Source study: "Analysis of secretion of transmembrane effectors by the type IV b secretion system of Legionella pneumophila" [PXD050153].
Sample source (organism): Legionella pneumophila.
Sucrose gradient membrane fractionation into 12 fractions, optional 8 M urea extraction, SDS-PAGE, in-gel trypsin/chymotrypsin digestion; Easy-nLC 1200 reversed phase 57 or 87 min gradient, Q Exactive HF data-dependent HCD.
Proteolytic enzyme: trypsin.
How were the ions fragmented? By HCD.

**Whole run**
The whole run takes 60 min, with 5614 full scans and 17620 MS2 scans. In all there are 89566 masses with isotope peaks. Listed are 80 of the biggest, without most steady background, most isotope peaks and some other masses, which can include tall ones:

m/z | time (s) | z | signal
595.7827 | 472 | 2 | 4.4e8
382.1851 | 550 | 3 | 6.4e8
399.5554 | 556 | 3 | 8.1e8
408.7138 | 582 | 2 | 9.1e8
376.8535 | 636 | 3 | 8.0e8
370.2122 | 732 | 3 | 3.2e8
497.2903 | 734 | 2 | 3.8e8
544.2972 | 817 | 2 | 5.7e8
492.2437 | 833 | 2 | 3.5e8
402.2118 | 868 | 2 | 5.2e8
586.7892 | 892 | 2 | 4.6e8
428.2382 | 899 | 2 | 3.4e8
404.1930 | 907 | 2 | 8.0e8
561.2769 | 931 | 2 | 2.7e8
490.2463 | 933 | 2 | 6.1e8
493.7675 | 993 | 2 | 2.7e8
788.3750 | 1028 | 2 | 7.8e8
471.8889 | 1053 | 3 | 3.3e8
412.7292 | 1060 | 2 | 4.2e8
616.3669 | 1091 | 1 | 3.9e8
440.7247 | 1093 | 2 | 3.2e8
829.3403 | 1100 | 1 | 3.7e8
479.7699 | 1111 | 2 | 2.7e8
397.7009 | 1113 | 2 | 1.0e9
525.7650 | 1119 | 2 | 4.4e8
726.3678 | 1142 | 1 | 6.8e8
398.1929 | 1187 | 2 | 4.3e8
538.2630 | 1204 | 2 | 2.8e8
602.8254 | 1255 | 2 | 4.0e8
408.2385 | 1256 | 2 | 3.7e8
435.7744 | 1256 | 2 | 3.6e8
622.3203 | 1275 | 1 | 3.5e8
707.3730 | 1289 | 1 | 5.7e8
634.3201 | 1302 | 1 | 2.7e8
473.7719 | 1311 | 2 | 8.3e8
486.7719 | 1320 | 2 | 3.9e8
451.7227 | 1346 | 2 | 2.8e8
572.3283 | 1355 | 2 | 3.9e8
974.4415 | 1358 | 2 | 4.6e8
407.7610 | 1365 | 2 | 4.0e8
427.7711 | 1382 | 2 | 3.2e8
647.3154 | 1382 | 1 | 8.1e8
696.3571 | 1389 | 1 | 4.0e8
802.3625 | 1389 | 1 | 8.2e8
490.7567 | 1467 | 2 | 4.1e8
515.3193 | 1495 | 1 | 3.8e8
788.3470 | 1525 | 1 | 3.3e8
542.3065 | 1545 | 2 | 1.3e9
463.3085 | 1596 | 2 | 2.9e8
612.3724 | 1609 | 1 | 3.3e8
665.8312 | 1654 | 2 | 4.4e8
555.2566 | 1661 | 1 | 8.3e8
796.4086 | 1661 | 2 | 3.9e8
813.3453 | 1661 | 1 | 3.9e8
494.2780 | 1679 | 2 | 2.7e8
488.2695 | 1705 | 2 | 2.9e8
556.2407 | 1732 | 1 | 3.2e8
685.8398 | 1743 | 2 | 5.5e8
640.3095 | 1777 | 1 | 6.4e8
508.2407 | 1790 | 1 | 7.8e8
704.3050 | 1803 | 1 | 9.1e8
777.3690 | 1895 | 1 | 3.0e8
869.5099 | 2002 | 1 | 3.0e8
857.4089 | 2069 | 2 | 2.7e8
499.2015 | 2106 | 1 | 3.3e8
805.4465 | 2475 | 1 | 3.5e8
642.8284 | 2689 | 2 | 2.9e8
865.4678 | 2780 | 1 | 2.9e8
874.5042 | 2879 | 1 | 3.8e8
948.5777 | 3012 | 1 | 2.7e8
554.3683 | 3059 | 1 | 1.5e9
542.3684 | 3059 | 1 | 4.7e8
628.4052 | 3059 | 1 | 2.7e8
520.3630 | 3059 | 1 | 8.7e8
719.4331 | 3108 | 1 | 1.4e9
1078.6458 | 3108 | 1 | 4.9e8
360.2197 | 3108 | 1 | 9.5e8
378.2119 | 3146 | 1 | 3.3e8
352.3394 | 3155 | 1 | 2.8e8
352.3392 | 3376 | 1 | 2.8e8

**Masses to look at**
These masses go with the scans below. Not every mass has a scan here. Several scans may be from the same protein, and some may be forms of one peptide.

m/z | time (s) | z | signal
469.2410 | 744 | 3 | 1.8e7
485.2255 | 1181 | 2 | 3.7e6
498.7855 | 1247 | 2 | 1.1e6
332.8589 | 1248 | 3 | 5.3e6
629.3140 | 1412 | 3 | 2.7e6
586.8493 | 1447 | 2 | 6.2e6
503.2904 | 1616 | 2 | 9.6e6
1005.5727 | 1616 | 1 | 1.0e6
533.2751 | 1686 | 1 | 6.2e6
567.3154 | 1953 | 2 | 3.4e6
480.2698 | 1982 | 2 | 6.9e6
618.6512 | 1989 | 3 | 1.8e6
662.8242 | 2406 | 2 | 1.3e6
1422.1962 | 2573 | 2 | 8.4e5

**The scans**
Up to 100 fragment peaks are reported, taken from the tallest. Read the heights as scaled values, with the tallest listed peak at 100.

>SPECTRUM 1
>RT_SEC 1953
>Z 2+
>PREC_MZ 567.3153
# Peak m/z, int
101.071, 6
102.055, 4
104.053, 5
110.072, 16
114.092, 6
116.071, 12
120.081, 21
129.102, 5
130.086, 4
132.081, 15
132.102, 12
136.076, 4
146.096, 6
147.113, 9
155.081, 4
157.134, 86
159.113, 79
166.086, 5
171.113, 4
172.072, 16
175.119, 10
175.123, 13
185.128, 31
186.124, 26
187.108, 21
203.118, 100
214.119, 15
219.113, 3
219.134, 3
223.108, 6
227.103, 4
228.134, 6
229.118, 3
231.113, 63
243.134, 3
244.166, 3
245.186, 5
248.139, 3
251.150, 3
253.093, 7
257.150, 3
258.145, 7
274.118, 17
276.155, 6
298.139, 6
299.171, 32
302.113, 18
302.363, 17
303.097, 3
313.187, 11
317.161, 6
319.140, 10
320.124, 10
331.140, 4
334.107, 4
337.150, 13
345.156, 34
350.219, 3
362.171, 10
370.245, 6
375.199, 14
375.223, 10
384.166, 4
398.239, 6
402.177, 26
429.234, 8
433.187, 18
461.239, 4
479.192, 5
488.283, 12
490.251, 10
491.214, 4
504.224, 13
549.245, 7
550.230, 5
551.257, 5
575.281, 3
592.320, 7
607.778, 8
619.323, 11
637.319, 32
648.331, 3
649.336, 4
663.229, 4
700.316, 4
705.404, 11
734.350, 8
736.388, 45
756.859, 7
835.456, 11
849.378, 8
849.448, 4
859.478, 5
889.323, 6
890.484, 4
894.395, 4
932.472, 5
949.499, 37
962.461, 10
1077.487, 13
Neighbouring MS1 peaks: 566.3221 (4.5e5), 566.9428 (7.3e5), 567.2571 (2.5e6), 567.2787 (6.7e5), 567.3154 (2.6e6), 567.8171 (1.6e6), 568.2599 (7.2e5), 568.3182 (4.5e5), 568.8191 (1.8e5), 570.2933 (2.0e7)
Marked peaks: 147.113: y1 +K; 276.155: y2 +E; 375.223: y3 +V; 490.251: y4 +D; 637.319: y5 +F; 736.388: y6 +V; 835.456: y7 +V; 949.499: y8 +N; 185.128: b2 +AI; 299.171: b3 +N; 398.239: b4 +V; 129.102: y1-18; 130.086: y1-17; 258.145: y2-18; 932.472: y8-17; 157.134: a2; 370.245: a4; 313.187: NVV internal; 362.171: VFD internal; 461.239: VVFD internal; 491.214: FDVE internal; 102.055: imm(E); 120.081: imm(F)
Peptide: AINVVFDVEK 0.99
Source protein: Ribosome hibernation promoting factor (hpf, A0A129A307)

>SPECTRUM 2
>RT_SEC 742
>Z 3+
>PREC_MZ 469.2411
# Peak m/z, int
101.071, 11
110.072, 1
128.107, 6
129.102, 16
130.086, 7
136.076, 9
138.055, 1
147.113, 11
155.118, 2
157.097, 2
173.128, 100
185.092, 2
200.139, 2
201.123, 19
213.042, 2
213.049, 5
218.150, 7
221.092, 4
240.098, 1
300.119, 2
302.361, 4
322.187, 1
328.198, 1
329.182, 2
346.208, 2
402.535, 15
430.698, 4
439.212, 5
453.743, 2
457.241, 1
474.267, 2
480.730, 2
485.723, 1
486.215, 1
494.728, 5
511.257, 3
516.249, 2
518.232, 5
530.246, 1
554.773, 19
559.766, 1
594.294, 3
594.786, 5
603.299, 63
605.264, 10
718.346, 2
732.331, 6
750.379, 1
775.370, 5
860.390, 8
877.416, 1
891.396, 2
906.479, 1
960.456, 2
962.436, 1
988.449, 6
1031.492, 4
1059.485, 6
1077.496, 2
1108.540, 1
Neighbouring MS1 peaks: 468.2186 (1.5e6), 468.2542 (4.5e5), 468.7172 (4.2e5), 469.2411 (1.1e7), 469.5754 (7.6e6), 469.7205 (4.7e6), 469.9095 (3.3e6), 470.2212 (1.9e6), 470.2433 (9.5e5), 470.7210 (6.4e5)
Marked peaks: nothing assigned
Peptide: no peptide assigned

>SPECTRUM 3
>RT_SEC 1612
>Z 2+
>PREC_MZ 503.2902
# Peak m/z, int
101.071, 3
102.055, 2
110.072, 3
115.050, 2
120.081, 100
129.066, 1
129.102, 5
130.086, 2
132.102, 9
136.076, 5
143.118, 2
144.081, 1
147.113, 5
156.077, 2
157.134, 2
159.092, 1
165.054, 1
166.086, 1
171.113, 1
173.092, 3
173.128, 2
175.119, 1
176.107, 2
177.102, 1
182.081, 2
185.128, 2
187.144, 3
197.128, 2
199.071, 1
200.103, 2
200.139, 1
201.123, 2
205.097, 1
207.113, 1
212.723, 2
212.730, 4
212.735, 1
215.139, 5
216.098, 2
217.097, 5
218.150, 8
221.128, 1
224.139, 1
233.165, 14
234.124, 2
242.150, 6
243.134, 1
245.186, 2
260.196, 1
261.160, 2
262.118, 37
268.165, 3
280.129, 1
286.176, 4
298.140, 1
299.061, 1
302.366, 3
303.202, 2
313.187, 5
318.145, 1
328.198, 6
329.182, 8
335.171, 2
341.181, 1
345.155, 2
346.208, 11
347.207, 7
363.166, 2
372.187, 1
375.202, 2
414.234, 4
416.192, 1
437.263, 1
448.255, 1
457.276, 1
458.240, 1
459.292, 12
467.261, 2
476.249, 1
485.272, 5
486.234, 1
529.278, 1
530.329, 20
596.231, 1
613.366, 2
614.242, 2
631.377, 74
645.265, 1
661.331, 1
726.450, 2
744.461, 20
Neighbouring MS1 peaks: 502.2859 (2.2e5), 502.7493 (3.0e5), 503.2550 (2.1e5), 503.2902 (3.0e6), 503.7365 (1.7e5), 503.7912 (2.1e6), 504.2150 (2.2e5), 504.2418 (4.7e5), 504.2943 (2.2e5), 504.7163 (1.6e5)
Marked peaks: 147.113: y1 +K; 218.150: y2 +A; 346.208: y3 +Q; 459.292: y4 +I; 530.329: y5 +A; 631.377: y6 +T; 744.461: y7 +I; 115.050: b2 +GG; 262.118: b3 +F; 375.202: b4 +I; 476.249: b5 +T; 129.102: y1-18; 130.086: y1-17; 200.139: y2-18; 201.123: y2-17; 328.198: y3-18; 329.182: y3-17; 613.366: y6-18; 726.450: y7-18; 437.263: y8-18^2; 458.240: b5-18; 529.278: b6-18; 234.124: a3; 347.207: a4; 448.255: a5; 157.134: AI-28 internal; 173.092: TA internal; 177.102: GF-28 internal; 185.128: AI internal; 187.144: IT-28 internal; 197.128: IT-18 internal; 200.103: QA internal; 205.097: GF internal; 215.139: IT internal; 233.165: FI-28 internal; 242.150: IQ internal; 261.160: FI internal; 268.165: ITA-18 internal; 286.176: ITA internal; 313.187: AIQ internal; 414.234: TAIQ internal; 101.071: imm(Q); 120.081: imm(F)
Peptide: GGFITAIQAK 0.99
Source protein: 1-acyl-sn-glycerol-3-phosphate acyltransferase (C3928_03415, A0A2S6F637)

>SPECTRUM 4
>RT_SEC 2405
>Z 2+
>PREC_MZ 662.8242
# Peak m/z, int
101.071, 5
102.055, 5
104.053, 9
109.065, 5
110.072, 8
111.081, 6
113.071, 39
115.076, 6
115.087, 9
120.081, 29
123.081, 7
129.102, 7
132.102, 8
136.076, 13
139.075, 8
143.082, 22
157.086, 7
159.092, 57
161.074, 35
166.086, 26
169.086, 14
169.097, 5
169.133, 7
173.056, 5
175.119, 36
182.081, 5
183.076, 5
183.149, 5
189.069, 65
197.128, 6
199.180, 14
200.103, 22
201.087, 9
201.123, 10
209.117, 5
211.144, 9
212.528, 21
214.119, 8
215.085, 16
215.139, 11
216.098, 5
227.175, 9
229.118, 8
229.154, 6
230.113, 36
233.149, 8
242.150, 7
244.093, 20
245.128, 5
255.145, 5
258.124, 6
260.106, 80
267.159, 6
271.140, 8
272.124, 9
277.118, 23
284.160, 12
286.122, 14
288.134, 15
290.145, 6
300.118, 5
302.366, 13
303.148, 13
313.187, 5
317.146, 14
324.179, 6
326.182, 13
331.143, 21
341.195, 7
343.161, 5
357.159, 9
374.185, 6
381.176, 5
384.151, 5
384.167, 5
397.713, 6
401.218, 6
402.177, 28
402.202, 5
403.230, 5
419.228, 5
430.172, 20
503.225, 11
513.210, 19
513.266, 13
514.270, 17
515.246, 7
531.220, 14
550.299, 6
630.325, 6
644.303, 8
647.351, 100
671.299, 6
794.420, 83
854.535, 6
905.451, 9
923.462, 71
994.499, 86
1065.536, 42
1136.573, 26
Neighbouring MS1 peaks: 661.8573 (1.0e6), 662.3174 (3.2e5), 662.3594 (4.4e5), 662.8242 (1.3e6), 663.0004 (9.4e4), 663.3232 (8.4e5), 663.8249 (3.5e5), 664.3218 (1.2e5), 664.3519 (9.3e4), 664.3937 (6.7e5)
Marked peaks: 175.119: y1 +R; 290.145: y2 +D; 403.230: y3 +I; 550.299: y4 +F; 647.351: y5 +P; 794.420: y6 +F; 397.713: y6^2; 923.462: y7 +E; 994.499: y8 +A; 1065.536: y9 +A; 1136.573: y10 +A; 189.069: b2 +GM; 260.106: b3 +A; 331.143: b4 +A; 402.177: b5 +A; 531.220: b6 +E; 630.325: y5-17; 905.451: y7-18; 384.167: b5-18; 513.210: b6-18; 161.074: a2; 303.148: a4; 374.185: a5; 503.225: a6; 115.087: AA-28 internal; 143.082: AA internal; 183.076: AE-18 internal; 201.087: AE internal; 201.123: ID-28 internal; 214.119: AAA internal; 229.118: ID internal; 245.128: FP internal; 272.124: AAE internal; 277.118: EF internal; 343.161: AAAE internal; 102.055: imm(E); 104.053: imm(M); 120.081: imm(F)
Peptide: GMAAAEFPFIDR 0.99
Source protein: 1-acyl-sn-glycerol-3-phosphate acyltransferase (C3928_03415, A0A2S6F637)

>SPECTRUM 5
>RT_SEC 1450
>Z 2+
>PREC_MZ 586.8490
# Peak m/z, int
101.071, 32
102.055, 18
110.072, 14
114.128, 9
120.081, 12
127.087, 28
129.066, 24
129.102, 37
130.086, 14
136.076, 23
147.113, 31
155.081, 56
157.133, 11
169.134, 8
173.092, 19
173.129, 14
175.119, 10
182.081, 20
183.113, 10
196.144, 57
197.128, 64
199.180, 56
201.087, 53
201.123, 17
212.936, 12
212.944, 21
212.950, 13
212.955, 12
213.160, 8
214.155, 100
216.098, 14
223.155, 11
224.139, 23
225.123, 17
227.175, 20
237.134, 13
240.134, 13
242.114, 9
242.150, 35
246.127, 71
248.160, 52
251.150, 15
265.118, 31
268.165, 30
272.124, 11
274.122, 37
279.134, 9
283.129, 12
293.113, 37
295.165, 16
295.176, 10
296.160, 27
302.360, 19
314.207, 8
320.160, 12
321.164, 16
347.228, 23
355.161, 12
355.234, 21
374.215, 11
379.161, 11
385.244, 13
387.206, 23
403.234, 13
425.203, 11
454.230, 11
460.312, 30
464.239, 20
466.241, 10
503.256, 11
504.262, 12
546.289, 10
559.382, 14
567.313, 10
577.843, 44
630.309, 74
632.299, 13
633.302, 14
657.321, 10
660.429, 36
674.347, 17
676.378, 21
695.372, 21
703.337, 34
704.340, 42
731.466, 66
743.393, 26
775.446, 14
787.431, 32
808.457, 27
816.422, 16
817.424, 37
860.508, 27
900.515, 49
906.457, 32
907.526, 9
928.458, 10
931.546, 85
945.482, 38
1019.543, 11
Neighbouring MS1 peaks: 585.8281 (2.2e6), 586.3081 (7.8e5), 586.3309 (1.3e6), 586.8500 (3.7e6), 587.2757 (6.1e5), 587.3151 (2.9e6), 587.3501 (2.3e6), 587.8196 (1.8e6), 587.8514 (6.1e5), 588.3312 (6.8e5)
Marked peaks: 147.113: y1 +K; 248.160: y2 +T; 347.228: y3 +V; 460.312: y4 +L; 559.382: y5 +V; 660.429: y6 +T; 731.466: y7 +A; 860.508: y8 +E; 931.546: y9 +A; 242.150: b2 +QI; 129.102: y1-18; 130.086: y1-17; 224.139: b2-18; 225.123: b2-17; 295.176: b3-18; 296.160: b3-17; 425.203: b4-17; 695.372: b7-18; 808.457: b8-18; 907.526: b9-18; 101.071: a1; 214.155: a2; 577.843: p-18^2; 272.124: AEA internal; 314.207: TVL internal; 385.244: ATVL internal; 102.055: imm(E)
Peptide: QIAEATVLVTK 0.99
Source protein: Ribosome hibernation promoting factor (hpf, A0A129A307)

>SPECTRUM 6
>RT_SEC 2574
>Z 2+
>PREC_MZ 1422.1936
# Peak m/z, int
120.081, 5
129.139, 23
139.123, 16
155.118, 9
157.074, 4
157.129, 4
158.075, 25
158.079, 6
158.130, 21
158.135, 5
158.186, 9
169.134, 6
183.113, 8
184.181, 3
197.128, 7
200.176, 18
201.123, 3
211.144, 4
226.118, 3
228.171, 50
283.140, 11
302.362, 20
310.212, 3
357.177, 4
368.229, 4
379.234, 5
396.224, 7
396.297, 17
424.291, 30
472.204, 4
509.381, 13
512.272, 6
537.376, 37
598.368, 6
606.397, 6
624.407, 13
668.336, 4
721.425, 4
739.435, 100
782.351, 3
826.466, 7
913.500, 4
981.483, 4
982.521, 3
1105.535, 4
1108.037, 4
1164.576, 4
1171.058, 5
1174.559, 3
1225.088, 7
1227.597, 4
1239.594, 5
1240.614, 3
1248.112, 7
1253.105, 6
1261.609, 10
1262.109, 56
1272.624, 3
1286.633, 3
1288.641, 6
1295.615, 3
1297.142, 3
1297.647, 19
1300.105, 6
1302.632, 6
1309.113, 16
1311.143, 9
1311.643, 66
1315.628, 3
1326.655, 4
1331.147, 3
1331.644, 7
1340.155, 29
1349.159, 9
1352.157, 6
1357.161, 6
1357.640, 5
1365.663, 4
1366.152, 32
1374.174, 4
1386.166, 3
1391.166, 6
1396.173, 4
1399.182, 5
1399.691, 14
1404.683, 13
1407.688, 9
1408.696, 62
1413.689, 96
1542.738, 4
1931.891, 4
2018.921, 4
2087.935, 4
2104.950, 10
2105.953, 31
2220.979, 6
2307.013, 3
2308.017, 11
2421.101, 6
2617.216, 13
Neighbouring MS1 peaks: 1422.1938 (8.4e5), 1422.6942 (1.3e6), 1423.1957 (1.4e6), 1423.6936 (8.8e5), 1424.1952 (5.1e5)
Marked peaks: nothing assigned
Peptide: unknown

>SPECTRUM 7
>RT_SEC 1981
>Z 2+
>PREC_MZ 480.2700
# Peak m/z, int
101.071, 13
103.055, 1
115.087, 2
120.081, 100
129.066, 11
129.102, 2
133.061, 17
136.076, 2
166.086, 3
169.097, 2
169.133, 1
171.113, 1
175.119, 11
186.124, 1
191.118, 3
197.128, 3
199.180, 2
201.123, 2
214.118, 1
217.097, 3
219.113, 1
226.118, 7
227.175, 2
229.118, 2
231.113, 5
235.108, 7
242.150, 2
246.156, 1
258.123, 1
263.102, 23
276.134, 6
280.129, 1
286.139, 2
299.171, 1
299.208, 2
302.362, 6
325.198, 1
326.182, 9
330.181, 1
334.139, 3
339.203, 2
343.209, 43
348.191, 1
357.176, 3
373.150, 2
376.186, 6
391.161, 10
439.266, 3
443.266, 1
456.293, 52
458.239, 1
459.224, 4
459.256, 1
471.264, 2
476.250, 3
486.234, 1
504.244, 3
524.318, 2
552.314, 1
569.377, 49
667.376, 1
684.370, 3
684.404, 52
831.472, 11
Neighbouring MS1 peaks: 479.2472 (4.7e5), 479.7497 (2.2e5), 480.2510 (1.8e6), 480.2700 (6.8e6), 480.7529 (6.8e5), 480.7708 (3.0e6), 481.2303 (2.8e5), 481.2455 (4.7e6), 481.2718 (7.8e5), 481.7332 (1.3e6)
Marked peaks: 175.119: y1 +R; 246.156: y2 +A; 343.209: y3 +P; 456.293: y4 +L; 569.377: y5 +I; 684.404: y6 +D; 831.472: y7 +F; 129.066: b2 +GA; 276.134: b3 +F; 391.161: b4 +D; 504.244: b5 +I; 325.198: y3-18; 326.182: y3-17; 439.266: y4-17; 667.376: y6-17; 258.123: b3-18; 373.150: b4-18; 486.234: b5-18; 101.071: a2; 476.250: a5; 471.264: p-18^2; 169.097: PA internal; 191.118: AF-28 internal; 199.180: IL-28 internal; 201.123: DI-28 internal; 219.113: AF internal; 227.175: IL internal; 229.118: DI internal; 235.108: FD-28 internal; 263.102: FD internal; 334.139: AFD internal; 376.186: FDI internal; 120.081: imm(F)
Peptide: GAFDILPAR 0.99
Source protein: 1-acyl-sn-glycerol-3-phosphate acyltransferase (C3928_03415, A0A2S6F637)

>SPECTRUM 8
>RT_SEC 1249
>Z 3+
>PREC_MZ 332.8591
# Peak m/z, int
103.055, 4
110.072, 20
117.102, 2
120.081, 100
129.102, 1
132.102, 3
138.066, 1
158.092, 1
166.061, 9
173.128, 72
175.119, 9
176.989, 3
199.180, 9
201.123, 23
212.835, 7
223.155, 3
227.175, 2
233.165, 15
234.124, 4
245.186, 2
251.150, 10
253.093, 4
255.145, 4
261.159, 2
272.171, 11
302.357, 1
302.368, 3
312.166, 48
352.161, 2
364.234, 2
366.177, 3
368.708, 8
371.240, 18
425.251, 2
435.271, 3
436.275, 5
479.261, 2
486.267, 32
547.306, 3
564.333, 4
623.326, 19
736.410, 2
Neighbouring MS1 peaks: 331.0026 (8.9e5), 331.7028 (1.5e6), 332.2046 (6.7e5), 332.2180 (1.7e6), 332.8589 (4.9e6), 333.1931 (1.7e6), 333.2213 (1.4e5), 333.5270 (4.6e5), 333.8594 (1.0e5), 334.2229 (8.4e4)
Marked peaks: 175.119: y1 +R; 272.171: y2 +P; 371.240: y3 +V; 486.267: y4 +D; 623.326: y5 +H; 312.166: y5^2; 736.410: y6 +I; 368.708: y6^2; 425.251: y7^2 +I; 261.159: b2 +FI; 158.092: y1-17; 255.145: y2-17; 233.165: a2; 199.180: II-28 internal; 223.155: IH-28 internal; 227.175: II internal; 251.150: IH internal; 253.093: HD internal; 352.161: HDV internal; 364.234: IIH internal; 366.177: IHD internal; 479.261: IIHD internal; 110.072: imm(H); 120.081: imm(F)
Peptide: FIIHDVPR 0.99
Source protein: DUF4116 domain-containing protein (JBJ86_06085, A0AAN5T0B4)

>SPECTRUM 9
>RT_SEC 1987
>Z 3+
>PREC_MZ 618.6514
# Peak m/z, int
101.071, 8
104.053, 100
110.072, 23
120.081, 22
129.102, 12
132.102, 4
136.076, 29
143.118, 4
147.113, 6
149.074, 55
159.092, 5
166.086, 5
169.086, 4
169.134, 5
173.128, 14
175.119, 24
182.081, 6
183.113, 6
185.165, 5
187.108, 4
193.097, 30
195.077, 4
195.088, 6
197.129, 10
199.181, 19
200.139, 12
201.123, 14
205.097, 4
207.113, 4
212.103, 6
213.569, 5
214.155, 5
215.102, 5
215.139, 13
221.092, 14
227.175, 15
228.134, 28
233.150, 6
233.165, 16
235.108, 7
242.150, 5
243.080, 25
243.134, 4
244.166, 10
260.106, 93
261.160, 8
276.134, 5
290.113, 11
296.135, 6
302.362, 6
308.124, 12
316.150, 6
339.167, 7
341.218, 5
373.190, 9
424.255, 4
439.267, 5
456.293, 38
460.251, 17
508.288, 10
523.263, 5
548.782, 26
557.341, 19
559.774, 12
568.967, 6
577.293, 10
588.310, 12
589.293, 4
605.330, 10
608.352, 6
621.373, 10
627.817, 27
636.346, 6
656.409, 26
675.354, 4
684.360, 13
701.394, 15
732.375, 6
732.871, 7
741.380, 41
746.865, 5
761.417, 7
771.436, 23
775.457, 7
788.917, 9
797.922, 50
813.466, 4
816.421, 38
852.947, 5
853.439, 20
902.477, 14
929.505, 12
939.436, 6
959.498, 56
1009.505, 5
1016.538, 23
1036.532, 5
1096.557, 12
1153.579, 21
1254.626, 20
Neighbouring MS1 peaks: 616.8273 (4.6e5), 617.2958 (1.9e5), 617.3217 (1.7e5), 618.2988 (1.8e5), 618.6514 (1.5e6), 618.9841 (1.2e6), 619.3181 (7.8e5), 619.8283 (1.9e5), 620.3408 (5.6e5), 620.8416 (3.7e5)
Marked peaks: 175.119: y1 +R; 456.293: y4 +PAL; 557.341: y5 +T; 656.409: y6 +V; 771.436: y7 +D; 902.477: y8 +M; 959.498: y9 +G; 1096.557: y10 +H; 548.782: y10^2; 1153.579: y11 +G; 577.293: y11^2; 1254.626: y12 +T; 627.817: y12^2; 684.360: y13^2 +I; 741.380: y14^2 +N; 797.922: y15^2 +I; 260.106: b2 +MQ; 373.190: b3 +I; 439.267: y4-17; 675.354: y13-18^2; 732.375: y14-18^2; 732.871: y14-17^2; 788.917: y15-18^2; 852.947: y16-18^2; 853.439: y16-17^2; 243.080: b2-17; 173.128: VT-28 internal; 183.113: VT-18 internal; 187.108: DV-28 internal; 195.088: GH internal; 197.129: IT-18 internal; 200.139: IN-28 internal; 201.123: VT internal; 214.155: QI-28 internal; 215.102: DV internal; 215.139: IT internal; 228.134: IN internal; 242.150: QI internal; 296.135: TGH internal; 316.150: DVT internal; 341.218: INI internal; 101.071: imm(Q); 104.053: imm(M); 110.072: imm(H)
Peptide: MQINITGHGMDVTPALR 0.99
Source protein: Ribosome hibernation promoting factor (hpf, A0A129A307)

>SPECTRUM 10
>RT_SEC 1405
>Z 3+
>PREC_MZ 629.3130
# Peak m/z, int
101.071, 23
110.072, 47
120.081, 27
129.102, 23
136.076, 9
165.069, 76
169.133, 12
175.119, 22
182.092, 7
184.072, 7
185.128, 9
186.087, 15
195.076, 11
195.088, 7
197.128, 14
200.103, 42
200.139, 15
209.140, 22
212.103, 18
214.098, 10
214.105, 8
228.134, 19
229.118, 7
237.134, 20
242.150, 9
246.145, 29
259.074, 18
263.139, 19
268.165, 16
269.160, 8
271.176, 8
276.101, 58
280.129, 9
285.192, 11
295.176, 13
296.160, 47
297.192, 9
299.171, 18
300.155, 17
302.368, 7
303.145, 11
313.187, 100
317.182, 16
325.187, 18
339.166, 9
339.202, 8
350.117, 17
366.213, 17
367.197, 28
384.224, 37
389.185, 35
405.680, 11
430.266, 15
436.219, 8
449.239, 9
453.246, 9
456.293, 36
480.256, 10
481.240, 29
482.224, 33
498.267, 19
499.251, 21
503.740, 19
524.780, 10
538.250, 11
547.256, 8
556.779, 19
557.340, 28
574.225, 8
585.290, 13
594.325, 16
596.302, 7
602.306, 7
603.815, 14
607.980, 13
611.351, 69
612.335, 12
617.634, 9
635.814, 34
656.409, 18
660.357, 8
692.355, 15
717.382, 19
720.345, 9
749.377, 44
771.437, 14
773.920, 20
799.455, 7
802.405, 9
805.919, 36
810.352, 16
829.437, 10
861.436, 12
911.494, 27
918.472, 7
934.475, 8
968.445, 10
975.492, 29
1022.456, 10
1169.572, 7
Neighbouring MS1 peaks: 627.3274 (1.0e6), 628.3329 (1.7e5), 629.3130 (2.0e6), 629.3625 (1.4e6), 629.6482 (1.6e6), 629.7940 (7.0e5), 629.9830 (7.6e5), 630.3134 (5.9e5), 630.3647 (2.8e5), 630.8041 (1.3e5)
Against scan 9, this peptide measures about 31.98 Da heavier. The peaks in common include scan 9's y1, y4, y5, y6 and y7.
Marked peaks: 175.119: y1 +R; 456.293: y4 +PAL; 557.340: y5 +T; 656.409: y6 +V; 771.437: y7 +D; 918.472: y8 +M[Oxidation]; 975.492: y9 +G; 556.779: y10^2 +H; 1169.572: y11 +G; 585.290: y11^2; 635.814: y12^2 +T; 692.355: y13^2 +I; 749.377: y14^2 +N; 805.919: y15^2 +I; 276.101: b2 +M[Oxidation]Q; 389.185: b3 +I; 271.176: y2-17; 911.494: y9-64; 524.780: y10-64^2; 603.815: y12-64^2; 660.357: y13-64^2; 717.382: y14-64^2; 773.920: y15-64^2; 861.436: y16-17^2; 212.103: b2-64; 259.074: b2-17; 325.187: b3-64; 607.980: p-64^3; 101.071: imm(Q); 110.072: imm(H)
Peptide: M[Oxidation]QINITGHGM[Oxidation]DVTPALR 0.99
Source protein: Ribosome hibernation promoting factor (hpf, A0A129A307)

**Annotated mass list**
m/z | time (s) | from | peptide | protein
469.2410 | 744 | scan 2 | unknown | -
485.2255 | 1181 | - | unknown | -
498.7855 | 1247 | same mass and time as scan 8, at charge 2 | FIIHDVPR | DUF4116 domain-containing protein (A0AAN5T0B4)
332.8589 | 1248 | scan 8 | FIIHDVPR | DUF4116 domain-containing protein (A0AAN5T0B4)
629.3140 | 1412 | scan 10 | M[Oxidation]QINITGHGM[Oxidation]DVTPALR | hpf
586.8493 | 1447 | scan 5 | QIAEATVLVTK | hpf
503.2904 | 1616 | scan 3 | GGFITAIQAK | 1-acyl-sn-glycerol-3-phosphate acyltransferase (A0A2S6F637)
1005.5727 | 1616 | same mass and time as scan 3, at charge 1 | GGFITAIQAK | 1-acyl-sn-glycerol-3-phosphate acyltransferase (A0A2S6F637)
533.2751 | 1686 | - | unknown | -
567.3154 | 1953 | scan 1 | AINVVFDVEK | hpf
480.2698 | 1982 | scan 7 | GAFDILPAR | 1-acyl-sn-glycerol-3-phosphate acyltransferase (A0A2S6F637)
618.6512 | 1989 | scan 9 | MQINITGHGMDVTPALR | hpf
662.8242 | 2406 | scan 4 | GMAAAEFPFIDR | 1-acyl-sn-glycerol-3-phosphate acyltransferase (A0A2S6F637)
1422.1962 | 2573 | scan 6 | unknown | -

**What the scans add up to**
- Scans 1, 5, 9 and 10: 3 peptides of Ribosome hibernation promoting factor (hpf, A0A129A307). These scans cover residues 1-17, 36-45 and 48-58 of its 99 residues.
- Scans 3, 4 and 7: 3 peptides of 1-acyl-sn-glycerol-3-phosphate acyltransferase (C3928_03415, A0A2S6F637). These scans cover residues 130-141, 184-193 and 203-211 of its 257 residues.